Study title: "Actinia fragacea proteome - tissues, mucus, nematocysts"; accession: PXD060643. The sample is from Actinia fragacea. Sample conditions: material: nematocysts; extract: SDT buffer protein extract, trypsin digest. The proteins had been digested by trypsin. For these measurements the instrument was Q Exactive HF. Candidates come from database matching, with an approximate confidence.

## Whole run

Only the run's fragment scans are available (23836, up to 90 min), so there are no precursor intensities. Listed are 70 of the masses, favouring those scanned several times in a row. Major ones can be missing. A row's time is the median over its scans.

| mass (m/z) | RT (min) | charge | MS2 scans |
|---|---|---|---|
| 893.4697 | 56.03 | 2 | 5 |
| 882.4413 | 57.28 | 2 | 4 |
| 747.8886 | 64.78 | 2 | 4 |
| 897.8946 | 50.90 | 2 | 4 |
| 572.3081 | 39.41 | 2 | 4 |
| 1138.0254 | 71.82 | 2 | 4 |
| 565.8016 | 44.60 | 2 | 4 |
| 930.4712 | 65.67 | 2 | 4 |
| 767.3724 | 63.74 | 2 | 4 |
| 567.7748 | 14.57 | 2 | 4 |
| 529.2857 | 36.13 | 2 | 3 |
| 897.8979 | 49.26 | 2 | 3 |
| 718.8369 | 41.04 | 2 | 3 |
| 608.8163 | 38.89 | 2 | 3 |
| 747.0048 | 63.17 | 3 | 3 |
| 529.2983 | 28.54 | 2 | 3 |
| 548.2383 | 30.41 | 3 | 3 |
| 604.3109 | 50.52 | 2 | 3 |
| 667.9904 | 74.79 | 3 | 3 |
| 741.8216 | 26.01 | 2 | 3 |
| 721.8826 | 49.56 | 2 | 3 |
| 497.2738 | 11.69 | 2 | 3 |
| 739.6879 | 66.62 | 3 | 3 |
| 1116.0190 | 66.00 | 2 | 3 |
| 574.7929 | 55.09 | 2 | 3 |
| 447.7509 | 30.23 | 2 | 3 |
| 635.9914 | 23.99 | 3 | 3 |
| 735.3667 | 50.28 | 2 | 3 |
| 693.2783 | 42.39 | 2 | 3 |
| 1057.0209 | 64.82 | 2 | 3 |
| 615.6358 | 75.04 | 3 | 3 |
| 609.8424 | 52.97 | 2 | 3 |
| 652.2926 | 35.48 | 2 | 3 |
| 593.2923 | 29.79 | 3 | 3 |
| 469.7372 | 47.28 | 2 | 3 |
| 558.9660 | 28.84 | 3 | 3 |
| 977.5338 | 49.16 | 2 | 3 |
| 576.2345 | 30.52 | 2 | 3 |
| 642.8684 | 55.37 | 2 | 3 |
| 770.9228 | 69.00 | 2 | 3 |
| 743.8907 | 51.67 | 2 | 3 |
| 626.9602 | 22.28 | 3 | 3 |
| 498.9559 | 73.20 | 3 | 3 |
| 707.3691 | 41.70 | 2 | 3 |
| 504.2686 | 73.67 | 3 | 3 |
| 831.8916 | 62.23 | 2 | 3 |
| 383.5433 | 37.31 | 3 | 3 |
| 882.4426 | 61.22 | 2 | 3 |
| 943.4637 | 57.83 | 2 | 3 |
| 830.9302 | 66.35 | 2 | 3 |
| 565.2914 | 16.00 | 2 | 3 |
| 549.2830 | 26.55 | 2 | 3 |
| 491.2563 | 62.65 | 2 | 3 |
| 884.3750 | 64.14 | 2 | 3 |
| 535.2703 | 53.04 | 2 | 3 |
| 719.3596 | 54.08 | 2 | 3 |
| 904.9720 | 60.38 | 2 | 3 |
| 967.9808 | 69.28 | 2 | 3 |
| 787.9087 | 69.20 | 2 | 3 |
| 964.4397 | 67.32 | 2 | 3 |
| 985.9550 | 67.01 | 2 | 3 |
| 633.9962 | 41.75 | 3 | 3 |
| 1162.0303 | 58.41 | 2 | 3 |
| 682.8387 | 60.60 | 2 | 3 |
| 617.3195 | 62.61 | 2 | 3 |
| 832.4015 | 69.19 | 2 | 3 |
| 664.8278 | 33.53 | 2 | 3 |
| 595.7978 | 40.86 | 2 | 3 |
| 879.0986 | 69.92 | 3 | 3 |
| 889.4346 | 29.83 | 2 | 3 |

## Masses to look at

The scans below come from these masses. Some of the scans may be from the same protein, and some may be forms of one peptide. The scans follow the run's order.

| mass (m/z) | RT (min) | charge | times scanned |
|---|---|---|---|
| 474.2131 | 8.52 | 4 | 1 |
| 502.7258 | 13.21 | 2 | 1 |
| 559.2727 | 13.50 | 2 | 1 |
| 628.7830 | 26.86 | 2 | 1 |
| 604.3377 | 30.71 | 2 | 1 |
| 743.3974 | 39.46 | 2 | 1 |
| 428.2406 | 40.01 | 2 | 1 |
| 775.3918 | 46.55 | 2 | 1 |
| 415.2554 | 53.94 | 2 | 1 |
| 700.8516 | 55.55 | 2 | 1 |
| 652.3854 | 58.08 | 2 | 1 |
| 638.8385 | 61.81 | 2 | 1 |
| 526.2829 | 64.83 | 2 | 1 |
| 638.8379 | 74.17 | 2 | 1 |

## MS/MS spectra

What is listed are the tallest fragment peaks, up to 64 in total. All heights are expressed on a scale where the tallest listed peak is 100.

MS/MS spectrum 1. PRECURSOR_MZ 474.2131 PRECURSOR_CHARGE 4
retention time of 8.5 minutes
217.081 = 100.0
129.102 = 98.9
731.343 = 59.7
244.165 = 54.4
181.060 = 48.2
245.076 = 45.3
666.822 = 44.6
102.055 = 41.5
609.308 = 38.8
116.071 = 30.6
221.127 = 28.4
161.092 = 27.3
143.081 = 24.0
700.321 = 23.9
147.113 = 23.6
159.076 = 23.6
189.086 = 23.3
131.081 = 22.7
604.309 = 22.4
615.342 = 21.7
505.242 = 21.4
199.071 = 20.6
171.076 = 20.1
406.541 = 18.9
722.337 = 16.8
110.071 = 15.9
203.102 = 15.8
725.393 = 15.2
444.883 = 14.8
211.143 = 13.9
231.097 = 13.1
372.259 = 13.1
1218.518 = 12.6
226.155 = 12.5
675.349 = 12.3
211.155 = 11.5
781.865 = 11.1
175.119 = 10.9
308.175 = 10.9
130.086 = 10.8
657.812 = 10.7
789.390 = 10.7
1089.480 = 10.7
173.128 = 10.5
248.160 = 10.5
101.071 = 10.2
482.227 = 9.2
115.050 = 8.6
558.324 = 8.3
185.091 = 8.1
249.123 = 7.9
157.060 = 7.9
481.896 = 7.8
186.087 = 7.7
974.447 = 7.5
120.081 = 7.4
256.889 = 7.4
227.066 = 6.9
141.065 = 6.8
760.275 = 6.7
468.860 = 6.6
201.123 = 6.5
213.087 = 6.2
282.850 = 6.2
Assignment: DESTEDSRTEEGGEKPK
Confidence: 99%
Alternative assignments: -
From: Ribosome-binding protein 1-like (LOC116301044, A0A6P8IH09, Actinia tenebrosa)
Fragment annotation: [(102.055, "imm E"), (129.102, "y1-H2O"), (130.086, "y1-NH3"), (147.113, "y1"), (217.081, "a2"), (226.155, "y2-H2O"), (227.066, "b2-H2O"), (244.165, "y2"), (245.076, "b2"), (308.175, "y6²⁺"), (372.259, "y3"), (406.541, "y11³⁺"), (444.883, "y12³⁺"), (558.324, "y5"), (609.308, "y11²⁺"), (615.342, "y6"), (657.812, "y12-H2O²⁺"), (666.822, "y12²⁺"), (722.337, "y13-H2O²⁺"), (731.343, "y13²⁺"), (781.865, "y14²⁺")]

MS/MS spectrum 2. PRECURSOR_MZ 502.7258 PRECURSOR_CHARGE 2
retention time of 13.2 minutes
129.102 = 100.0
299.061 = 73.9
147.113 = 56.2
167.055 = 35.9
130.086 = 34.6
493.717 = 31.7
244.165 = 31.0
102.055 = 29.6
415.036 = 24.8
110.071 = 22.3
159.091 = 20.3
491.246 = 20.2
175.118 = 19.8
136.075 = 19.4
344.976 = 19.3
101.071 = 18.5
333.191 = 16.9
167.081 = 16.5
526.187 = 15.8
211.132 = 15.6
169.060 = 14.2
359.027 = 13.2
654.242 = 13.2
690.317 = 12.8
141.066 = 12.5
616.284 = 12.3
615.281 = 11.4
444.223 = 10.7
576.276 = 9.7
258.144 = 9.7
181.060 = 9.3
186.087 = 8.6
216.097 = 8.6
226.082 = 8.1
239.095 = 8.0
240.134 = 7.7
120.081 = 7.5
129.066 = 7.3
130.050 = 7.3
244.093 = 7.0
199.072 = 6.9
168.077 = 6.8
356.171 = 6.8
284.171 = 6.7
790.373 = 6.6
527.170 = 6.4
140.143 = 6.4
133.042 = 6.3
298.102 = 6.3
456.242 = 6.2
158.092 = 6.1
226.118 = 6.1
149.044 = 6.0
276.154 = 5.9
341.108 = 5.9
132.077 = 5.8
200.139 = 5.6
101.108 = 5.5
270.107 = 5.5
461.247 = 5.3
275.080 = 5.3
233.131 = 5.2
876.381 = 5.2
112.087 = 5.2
Assignment: QGENDQWK
Confidence: 99%
Alternative assignments: -
From: Ribosome-binding protein 1-like (LOC116301044, A0A6P8IH09, Actinia tenebrosa)
Fragment annotation: [(101.071, "a1"), (101.108, "imm K"), (102.055, "imm E"), (129.102, "y1-H2O"), (130.086, "y1-NH3"), (147.113, "y1"), (158.092, "a2"), (159.091, "imm W"), (168.077, "b2-H2O"), (169.060, "b2-NH3"), (186.087, "b2"), (298.102, "b3-NH3"), (333.191, "y2"), (444.223, "y3-NH3"), (461.247, "y3"), (493.717, "prec-H2O²⁺"), (526.187, "b5-H2O"), (527.170, "b5-NH3"), (576.276, "y4"), (654.242, "b6-H2O"), (690.317, "y5"), (876.381, "y7")]

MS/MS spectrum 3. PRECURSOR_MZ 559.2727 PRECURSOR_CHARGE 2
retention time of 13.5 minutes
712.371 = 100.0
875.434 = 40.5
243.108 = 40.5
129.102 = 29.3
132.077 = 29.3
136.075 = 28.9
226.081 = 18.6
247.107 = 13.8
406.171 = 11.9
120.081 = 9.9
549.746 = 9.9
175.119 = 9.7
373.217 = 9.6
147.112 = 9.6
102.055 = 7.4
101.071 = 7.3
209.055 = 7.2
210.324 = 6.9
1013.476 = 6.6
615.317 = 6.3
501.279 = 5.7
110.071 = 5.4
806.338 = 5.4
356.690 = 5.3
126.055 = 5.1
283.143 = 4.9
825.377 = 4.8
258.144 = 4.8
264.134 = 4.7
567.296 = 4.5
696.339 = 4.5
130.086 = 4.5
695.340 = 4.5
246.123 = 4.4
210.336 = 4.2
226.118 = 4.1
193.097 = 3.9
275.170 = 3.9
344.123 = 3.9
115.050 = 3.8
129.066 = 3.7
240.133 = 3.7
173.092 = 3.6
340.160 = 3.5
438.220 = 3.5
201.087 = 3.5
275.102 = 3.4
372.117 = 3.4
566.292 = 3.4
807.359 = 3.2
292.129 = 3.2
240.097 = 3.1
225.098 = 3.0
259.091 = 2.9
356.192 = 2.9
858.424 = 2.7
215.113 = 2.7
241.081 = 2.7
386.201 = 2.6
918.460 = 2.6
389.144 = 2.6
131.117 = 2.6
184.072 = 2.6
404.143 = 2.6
Assignment: NQYPNQPTR
Confidence: 99%
Alternative assignments: -
From: COUP transcription factor 2-like isoform X1 (LOC116301545, A0A6P8II54, Actinia tenebrosa)
Fragment annotation: [(101.071, "imm Q"), (136.075, "imm Y"), (175.119, "y1"), (215.113, "a2"), (225.098, "b2-H2O"), (226.081, "b2-NH3"), (226.118, "QP internal"), (243.108, "b2"), (264.134, "QY-CO internal"), (292.129, "QY internal"), (340.160, "PNQ internal"), (356.192, "y3-NH3"), (356.690, "y6²⁺"), (373.217, "y3"), (389.144, "b3-NH3"), (406.171, "b3"), (438.220, "y7²⁺"), (501.279, "y4"), (615.317, "y5"), (695.340, "y6-NH3"), (712.371, "y6"), (875.434, "y7")]

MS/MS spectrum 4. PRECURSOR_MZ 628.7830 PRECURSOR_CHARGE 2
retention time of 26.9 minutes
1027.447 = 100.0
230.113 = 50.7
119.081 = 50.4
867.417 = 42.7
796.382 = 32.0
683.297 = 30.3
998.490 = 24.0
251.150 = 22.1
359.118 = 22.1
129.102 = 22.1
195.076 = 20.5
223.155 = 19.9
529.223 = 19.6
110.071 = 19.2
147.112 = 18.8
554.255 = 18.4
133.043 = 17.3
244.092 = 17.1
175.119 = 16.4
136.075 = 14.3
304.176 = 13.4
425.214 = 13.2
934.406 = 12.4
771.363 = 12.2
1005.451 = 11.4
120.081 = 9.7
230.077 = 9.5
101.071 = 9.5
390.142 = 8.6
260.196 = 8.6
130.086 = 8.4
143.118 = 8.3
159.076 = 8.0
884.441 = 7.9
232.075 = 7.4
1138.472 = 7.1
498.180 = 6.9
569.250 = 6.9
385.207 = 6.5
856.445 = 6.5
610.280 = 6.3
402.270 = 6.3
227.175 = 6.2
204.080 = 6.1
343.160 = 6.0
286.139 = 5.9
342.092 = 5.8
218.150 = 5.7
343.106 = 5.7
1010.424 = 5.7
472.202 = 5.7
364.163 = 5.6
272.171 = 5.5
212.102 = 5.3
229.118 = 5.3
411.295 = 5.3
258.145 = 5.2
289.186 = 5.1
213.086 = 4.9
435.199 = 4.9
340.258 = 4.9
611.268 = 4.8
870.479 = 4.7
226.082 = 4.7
Assignment: TQC[+57.0215]ALEEYSR
Confidence: 99%
Alternative assignments: -
From: COUP transcription factor 2-like isoform X1 (LOC116301545, A0A6P8II54, Actinia tenebrosa)
Fragment annotation: [(101.071, "imm Q"), (133.043, "imm C(cam)"), (136.075, "imm Y"), (175.119, "y1"), (212.102, "b2-H2O"), (213.086, "b2-NH3"), (230.113, "b2"), (390.142, "b3"), (425.214, "y3"), (554.255, "y4"), (569.250, "y9-H2O²⁺"), (683.297, "y5"), (796.382, "y6"), (867.417, "y7"), (1010.424, "y8-NH3"), (1027.447, "y8"), (1138.472, "y9-NH3")]

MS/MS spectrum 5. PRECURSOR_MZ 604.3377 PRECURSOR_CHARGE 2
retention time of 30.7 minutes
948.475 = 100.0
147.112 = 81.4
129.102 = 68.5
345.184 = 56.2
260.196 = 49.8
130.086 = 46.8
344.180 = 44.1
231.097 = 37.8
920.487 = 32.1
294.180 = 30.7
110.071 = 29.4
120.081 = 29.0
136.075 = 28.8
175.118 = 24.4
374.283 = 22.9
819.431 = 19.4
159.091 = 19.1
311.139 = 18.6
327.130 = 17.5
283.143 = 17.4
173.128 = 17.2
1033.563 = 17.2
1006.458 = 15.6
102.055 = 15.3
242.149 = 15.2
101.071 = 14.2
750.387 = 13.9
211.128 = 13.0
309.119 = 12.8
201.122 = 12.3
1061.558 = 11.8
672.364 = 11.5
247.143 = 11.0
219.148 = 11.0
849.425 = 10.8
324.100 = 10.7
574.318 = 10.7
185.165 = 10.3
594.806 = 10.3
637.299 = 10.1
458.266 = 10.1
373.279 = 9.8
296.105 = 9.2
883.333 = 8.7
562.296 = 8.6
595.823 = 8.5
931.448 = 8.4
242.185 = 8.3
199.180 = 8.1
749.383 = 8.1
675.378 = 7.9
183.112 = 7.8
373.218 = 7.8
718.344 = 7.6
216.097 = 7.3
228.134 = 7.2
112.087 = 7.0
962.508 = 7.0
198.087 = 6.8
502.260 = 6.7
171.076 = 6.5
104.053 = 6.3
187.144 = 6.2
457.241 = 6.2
Assignment: RIEYISGEIK
Confidence: 99%
Alternative assignments: -
From: Prefoldin subunit 6-like (LOC116308233, A0A6P8J478, Actinia tenebrosa)
Fragment annotation: [(102.055, "imm E"), (112.087, "imm R-NH3"), (129.102, "y1-H2O"), (130.086, "y1-NH3"), (136.075, "imm Y"), (147.112, "y1"), (242.185, "y2-H2O"), (260.196, "y2"), (562.296, "b4"), (595.823, "prec-NH3²⁺"), (675.378, "b5"), (819.431, "b7"), (931.448, "b8-NH3"), (948.475, "b8"), (1033.563, "a9"), (1061.558, "b9")]

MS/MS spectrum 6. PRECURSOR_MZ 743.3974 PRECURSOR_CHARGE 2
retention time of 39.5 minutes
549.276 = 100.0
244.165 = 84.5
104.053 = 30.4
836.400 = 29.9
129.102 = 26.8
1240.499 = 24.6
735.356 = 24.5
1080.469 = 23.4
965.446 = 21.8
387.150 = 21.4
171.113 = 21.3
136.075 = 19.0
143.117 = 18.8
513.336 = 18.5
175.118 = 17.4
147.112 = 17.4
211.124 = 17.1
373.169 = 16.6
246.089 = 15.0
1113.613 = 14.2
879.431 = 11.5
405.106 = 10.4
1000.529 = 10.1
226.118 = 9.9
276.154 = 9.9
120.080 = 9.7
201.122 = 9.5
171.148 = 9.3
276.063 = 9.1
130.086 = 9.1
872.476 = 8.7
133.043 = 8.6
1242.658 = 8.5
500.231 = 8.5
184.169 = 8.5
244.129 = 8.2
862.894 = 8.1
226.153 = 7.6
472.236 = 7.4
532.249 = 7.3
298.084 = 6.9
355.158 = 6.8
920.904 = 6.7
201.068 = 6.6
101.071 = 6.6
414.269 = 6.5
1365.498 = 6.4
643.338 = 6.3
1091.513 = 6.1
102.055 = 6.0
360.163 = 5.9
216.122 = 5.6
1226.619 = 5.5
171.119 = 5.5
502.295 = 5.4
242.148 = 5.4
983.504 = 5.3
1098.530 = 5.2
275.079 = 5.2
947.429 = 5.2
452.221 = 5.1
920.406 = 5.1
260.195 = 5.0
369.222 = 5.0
Assignment: DKEIQELQNQLK
Confidence: 99%
Alternative assignments: -
From: Ribosome-binding protein 1-like (LOC116301044, A0A6P8IH09, Actinia tenebrosa)
Fragment annotation: [(101.071, "imm Q"), (102.055, "imm E"), (129.102, "y1-H2O"), (130.086, "y1-NH3"), (147.112, "y1"), (226.118, "b2-H2O"), (244.129, "b2"), (260.195, "y2"), (355.158, "b3-H2O"), (373.169, "b3"), (502.295, "y4"), (872.476, "y7"), (983.504, "y8-NH3"), (1000.529, "y8"), (1098.530, "b9"), (1113.613, "y9"), (1242.658, "y10")]
Probable co-eluting peptide: MNC[+57.0215]DETWPNYR [z=2] - y1 175.118, b2 246.089, y3 452.221, y4 549.276, y5 735.356, y6 836.400, y7 965.446, y8 1080.469, y9 1240.499

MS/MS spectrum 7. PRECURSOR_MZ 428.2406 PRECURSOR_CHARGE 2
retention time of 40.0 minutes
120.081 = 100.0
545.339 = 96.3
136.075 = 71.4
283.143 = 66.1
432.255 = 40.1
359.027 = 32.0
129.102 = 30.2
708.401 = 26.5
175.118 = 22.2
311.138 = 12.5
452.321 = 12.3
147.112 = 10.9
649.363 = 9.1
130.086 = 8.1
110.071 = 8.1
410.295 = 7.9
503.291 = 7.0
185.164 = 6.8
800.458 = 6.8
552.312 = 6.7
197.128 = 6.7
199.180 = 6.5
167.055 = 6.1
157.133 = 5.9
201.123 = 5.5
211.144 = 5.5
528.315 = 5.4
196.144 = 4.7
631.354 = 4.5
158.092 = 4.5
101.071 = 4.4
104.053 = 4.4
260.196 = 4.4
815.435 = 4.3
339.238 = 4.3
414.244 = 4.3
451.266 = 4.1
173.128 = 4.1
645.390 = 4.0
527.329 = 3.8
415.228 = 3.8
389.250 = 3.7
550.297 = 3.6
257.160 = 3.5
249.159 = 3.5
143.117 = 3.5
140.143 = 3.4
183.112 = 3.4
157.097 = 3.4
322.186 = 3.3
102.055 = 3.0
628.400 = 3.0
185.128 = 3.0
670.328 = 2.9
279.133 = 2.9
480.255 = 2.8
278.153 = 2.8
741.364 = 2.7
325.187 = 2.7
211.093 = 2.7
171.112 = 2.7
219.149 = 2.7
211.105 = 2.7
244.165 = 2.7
Assignment: unknown

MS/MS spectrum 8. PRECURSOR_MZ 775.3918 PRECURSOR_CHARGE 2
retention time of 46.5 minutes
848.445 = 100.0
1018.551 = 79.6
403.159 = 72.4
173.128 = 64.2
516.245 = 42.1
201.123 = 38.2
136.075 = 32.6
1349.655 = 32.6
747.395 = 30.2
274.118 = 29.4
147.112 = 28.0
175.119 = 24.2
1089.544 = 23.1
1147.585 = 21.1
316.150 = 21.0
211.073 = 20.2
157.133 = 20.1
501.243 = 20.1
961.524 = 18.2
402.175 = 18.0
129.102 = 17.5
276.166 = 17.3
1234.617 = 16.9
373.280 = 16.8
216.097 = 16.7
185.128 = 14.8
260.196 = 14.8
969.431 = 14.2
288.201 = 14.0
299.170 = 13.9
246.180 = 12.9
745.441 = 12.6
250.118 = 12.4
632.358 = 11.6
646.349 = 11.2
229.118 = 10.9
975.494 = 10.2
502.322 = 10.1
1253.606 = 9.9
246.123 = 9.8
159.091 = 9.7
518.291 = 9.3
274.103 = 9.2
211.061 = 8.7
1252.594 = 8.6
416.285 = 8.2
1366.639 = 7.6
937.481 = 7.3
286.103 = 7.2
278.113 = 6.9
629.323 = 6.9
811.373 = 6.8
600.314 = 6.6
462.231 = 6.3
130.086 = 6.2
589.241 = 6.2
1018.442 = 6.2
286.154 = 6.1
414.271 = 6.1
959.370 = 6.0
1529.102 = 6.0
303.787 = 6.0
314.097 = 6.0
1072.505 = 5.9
Assignment: SLDSEGITTQLETR
Confidence: 99%
Alternative assignments: -
From: Biogenesis of lysosome-related organelles complex 1 subunit 4-like (LOC116299536, A0A6P8IA71, Actinia tenebrosa)
Fragment annotation: [(173.128, "a2"), (175.119, "y1"), (201.123, "b2"), (229.118, "LD internal"), (274.103, "SEG internal"), (276.166, "y2"), (316.150, "b3"), (518.291, "y4"), (589.241, "b6"), (629.323, "y5-NH3"), (646.349, "y5"), (747.395, "y6"), (848.445, "y7"), (961.524, "y8"), (1018.551, "y9"), (1147.585, "y10"), (1234.617, "y11"), (1349.655, "y12")]

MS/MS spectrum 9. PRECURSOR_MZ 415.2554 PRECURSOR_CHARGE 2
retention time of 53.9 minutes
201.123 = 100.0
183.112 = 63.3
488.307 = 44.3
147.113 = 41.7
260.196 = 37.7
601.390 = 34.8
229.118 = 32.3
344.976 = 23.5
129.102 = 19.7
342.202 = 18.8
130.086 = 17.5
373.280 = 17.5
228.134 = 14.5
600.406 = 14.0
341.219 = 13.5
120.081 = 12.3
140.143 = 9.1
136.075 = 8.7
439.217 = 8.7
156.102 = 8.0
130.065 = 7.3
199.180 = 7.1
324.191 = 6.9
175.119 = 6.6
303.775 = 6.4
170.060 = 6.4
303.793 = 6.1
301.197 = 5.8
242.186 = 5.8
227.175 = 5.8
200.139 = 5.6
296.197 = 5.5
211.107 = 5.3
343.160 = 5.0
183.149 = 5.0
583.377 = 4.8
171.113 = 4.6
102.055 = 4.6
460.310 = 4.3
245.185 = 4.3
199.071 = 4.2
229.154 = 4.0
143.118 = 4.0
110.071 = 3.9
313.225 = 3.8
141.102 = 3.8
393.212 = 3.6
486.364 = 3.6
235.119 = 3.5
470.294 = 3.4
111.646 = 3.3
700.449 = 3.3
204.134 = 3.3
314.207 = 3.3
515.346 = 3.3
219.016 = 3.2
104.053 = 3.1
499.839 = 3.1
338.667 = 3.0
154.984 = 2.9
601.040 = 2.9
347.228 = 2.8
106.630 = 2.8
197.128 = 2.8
Assignment: EVLDLLK
Confidence: 99%
Alternative assignments: -
From: E3 ubiquitin-protein ligase (LOC116300628, A0A6P8IF89, Actinia tenebrosa)
Fragment annotation: [(102.055, "a1"), (129.102, "y1-H2O"), (130.086, "y1-NH3"), (147.113, "y1"), (199.180, "LL-CO internal"), (201.123, "a2"), (211.107, "b2-H2O"), (227.175, "LL internal"), (229.118, "b2"), (242.186, "y2-H2O"), (260.196, "y2"), (301.197, "y5²⁺"), (314.207, "a3"), (324.191, "b3-H2O"), (342.202, "b3"), (373.280, "y3"), (439.217, "b4-H2O"), (470.294, "y4-H2O"), (488.307, "y4"), (583.377, "y5-H2O"), (601.390, "y5")]

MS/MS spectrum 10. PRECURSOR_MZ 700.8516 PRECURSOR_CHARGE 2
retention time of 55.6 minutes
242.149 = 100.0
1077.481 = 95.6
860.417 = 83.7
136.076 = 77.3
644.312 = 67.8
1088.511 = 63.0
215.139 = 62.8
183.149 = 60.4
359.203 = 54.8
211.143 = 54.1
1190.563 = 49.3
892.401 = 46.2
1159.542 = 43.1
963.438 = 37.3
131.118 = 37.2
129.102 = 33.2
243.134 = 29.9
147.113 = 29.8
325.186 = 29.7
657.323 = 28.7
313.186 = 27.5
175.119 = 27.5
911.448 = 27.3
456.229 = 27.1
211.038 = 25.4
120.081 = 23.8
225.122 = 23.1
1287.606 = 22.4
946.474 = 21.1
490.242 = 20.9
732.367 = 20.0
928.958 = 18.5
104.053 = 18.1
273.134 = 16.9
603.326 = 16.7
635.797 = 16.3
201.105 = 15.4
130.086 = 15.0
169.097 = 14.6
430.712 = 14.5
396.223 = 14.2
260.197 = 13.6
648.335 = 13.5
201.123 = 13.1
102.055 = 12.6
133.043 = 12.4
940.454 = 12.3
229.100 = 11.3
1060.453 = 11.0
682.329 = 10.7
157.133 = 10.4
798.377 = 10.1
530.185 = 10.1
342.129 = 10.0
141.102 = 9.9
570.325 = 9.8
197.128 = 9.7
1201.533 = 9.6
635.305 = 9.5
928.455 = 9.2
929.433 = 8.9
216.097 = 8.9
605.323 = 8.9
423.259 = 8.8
Assignment: IPLNAC[+57.0215]ELMPSR
Confidence: 90%
Alternative assignments: -
From: Myotubularin-related protein 13-like (LOC116295997, A0A6P8I4X6, Actinia tenebrosa)
Fragment annotation: [(102.055, "imm E"), (104.053, "imm M"), (133.043, "imm C(cam)"), (175.119, "y1"), (183.149, "a2"), (211.143, "b2"), (325.186, "PLN internal"), (359.203, "y3"), (396.223, "PLNA internal"), (490.242, "y4"), (603.326, "y5"), (635.305, "y11-H2O²⁺"), (635.797, "y11-NH3²⁺"), (644.312, "y11²⁺"), (732.367, "y6"), (798.377, "b7"), (892.401, "y7"), (963.438, "y8"), (1060.453, "y9-NH3"), (1077.481, "y9"), (1190.563, "y10"), (1287.606, "y11")]

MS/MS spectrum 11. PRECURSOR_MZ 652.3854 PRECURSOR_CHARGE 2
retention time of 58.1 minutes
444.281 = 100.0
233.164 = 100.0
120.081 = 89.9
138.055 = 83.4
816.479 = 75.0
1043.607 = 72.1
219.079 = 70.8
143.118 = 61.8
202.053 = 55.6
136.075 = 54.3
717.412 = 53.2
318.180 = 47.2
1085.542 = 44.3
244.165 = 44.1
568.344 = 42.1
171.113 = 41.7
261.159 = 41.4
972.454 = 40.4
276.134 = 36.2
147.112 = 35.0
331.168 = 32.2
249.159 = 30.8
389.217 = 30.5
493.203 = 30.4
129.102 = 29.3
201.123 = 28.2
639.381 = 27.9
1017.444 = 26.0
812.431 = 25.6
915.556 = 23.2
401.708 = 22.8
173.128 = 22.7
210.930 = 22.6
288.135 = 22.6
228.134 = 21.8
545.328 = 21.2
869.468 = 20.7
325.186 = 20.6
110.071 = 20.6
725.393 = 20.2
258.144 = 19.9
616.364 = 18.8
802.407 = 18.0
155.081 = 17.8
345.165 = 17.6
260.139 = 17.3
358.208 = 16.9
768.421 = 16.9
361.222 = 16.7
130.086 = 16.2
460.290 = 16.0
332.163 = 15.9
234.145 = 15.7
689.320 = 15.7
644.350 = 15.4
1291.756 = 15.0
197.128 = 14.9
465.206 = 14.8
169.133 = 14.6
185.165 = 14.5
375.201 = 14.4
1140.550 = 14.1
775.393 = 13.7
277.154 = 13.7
Assignment: LFGAVVTATPLSK
Confidence: 99%
Alternative assignments: -
From: Myotubularin-related protein 13-like (LOC116295997, A0A6P8I4X6, Actinia tenebrosa)
Fragment annotation: [(120.081, "imm F"), (129.102, "y1-H2O"), (130.086, "y1-NH3"), (147.112, "y1"), (228.134, "GAV internal"), (233.164, "a2"), (234.145, "y2"), (261.159, "b2"), (276.134, "FGA internal"), (318.180, "b3"), (361.222, "a4"), (375.201, "FGAV internal"), (389.217, "b4"), (444.281, "y4"), (545.328, "y5"), (616.364, "y6"), (717.412, "y7"), (816.479, "y8"), (915.556, "y9"), (1043.607, "y11")]

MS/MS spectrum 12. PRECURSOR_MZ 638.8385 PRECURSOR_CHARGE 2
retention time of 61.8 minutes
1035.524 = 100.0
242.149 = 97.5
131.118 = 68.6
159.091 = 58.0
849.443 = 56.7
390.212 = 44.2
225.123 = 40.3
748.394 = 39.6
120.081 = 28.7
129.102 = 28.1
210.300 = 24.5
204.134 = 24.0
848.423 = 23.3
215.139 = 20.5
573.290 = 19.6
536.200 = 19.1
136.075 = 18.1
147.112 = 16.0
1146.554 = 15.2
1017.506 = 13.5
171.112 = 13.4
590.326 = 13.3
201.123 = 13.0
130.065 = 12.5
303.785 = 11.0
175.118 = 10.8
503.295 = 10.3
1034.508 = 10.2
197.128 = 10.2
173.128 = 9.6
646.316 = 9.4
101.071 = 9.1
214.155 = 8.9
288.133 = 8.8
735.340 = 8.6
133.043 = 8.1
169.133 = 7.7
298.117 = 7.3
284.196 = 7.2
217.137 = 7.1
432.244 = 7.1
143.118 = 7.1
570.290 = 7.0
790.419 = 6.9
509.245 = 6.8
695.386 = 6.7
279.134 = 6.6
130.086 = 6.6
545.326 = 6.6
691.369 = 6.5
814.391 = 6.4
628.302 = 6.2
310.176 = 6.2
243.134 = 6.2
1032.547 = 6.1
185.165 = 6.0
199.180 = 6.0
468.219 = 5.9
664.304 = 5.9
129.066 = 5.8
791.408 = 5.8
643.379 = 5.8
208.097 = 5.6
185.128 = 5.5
Assignment: LQWTGTSLWGK
Confidence: 99%
Alternative assignments: -
From: Dipeptidyl peptidase 2-like (LOC116302681, A0A6P8ILP8, Actinia tenebrosa)
Fragment annotation: [(101.071, "imm Q"), (129.102, "y1-H2O"), (130.086, "y1-NH3"), (147.112, "y1"), (159.091, "imm W"), (173.128, "SL-CO internal"), (201.123, "SL internal"), (204.134, "y2"), (214.155, "a2"), (225.123, "b2-NH3"), (242.149, "b2"), (288.133, "WT internal"), (390.212, "y3"), (503.295, "y4"), (573.290, "y10-H2O²⁺"), (590.326, "y5"), (691.369, "y6"), (748.394, "y7"), (849.443, "y8"), (1017.506, "y9-H2O"), (1035.524, "y9"), (1146.554, "y10-NH3")]

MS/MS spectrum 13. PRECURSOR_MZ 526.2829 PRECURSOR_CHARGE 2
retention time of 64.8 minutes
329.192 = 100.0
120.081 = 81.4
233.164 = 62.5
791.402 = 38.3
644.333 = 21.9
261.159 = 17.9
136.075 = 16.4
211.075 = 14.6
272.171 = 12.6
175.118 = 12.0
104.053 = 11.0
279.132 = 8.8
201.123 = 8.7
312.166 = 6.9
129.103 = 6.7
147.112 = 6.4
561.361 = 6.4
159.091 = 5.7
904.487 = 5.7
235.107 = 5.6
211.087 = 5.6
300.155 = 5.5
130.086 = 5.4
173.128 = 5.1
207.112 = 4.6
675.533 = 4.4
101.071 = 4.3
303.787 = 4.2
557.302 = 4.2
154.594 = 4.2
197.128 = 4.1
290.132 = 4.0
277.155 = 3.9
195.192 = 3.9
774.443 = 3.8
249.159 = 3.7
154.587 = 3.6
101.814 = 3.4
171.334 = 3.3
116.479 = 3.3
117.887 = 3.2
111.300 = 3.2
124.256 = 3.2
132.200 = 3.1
Assignment: FLFSIDPGR
Confidence: 99%
Alternative assignments: -
From: Metalloendopeptidase (LOC116307179, A0A6P8J5J0, Actinia tenebrosa)
Fragment annotation: [(120.081, "imm F"), (173.128, "SI-CO internal"), (175.118, "y1"), (201.123, "SI internal"), (207.112, "FS-CO internal"), (233.164, "a2"), (235.107, "FS internal"), (261.159, "b2"), (312.166, "y3-NH3"), (329.192, "y3"), (557.302, "y5"), (644.333, "y6"), (791.402, "y7"), (904.487, "y8")]

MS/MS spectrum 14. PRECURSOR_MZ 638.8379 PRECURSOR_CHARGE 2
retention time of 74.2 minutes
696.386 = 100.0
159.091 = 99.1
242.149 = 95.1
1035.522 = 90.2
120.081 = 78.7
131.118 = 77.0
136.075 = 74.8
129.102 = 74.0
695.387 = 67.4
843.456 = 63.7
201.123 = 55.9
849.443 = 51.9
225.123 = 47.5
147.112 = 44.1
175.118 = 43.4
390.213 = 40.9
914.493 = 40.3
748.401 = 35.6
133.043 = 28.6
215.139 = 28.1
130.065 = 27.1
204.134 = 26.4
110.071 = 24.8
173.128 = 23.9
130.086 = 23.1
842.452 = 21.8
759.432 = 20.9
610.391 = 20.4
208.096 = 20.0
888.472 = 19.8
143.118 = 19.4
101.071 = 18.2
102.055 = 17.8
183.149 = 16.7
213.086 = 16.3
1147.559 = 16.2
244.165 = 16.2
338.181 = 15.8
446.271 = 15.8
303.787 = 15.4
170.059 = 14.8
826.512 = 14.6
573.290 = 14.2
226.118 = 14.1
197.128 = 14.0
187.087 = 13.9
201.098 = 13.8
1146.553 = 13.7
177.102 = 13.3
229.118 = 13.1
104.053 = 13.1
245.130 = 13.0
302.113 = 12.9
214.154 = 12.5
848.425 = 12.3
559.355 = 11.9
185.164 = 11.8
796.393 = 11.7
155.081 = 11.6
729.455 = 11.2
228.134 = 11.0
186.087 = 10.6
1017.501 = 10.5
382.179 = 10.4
Same precursor as scan 12, but 12 min later. The peaks in common include that scan's b2, y1, y2, y3, y7, y8 and y9.
Assignment: LQWTGTSLWGK
Confidence: 99%
Alternative assignments: -
From: Dipeptidyl peptidase 2-like (LOC116302681, A0A6P8ILP8, Actinia tenebrosa)
Fragment annotation: [(101.071, "imm Q"), (129.102, "y1-H2O"), (130.086, "y1-NH3"), (147.112, "y1"), (159.091, "imm W"), (204.134, "y2"), (214.154, "a2"), (225.123, "b2-NH3"), (242.149, "b2"), (390.213, "y3"), (573.290, "y10-H2O²⁺"), (748.401, "y7"), (849.443, "y8"), (1035.522, "y9"), (1146.553, "y10-NH3"), (1147.559, "y10-NH3 M+1")]

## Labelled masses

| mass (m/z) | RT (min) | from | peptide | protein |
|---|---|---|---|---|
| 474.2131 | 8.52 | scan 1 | DESTEDSRTEEGGEKPK | Ribosome-binding protein 1-like (A0A6P8IH09) |
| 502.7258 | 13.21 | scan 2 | QGENDQWK | Ribosome-binding protein 1-like (A0A6P8IH09) |
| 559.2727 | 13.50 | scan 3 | NQYPNQPTR | COUP transcription factor 2-like isoform X1 (A0A6P8II54) |
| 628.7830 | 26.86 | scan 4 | TQC[+57.0215]ALEEYSR | COUP transcription factor 2-like isoform X1 (A0A6P8II54) |
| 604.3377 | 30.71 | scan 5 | RIEYISGEIK | Prefoldin subunit 6-like (A0A6P8J478) |
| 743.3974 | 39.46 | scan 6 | DKEIQELQNQLK | Ribosome-binding protein 1-like (A0A6P8IH09) |
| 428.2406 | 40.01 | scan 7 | no label | - |
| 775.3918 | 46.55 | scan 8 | SLDSEGITTQLETR | Biogenesis of lysosome-related organelles complex 1 subunit 4-like (A0A6P8IA71) |
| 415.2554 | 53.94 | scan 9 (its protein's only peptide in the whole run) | EVLDLLK | E3 ubiquitin-protein ligase (A0A6P8IF89) (rests on one peptide) |
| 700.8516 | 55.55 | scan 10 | IPLNAC[+57.0215]ELMPSR | Myotubularin-related protein 13-like (A0A6P8I4X6) |
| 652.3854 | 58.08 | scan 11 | LFGAVVTATPLSK | Myotubularin-related protein 13-like (A0A6P8I4X6) |
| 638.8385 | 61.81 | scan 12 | LQWTGTSLWGK | Dipeptidyl peptidase 2-like (A0A6P8ILP8) |
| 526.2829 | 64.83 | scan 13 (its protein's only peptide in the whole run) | FLFSIDPGR | Metalloendopeptidase (A0A6P8J5J0) (rests on one peptide) |
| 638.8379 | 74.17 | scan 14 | LQWTGTSLWGK | Dipeptidyl peptidase 2-like (A0A6P8ILP8) |

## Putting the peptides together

- Scans 1, 2 and 6: 3 peptides of Ribosome-binding protein 1-like (LOC116301044, A0A6P8IH09, Actinia tenebrosa). These scans cover residues 95-111, 251-258 and 541-552 of its 1109 residues.
- Scans 3 and 4: 2 peptides of COUP transcription factor 2-like isoform X1 (LOC116301545, A0A6P8II54, Actinia tenebrosa). These scans cover residues 316-334 of its 389 residues.
- Scans 10 and 11: 2 peptides of Myotubularin-related protein 13-like (LOC116295997, A0A6P8I4X6, Actinia tenebrosa). These scans cover residues 812-823 and 1306-1318 of its 1943 residues.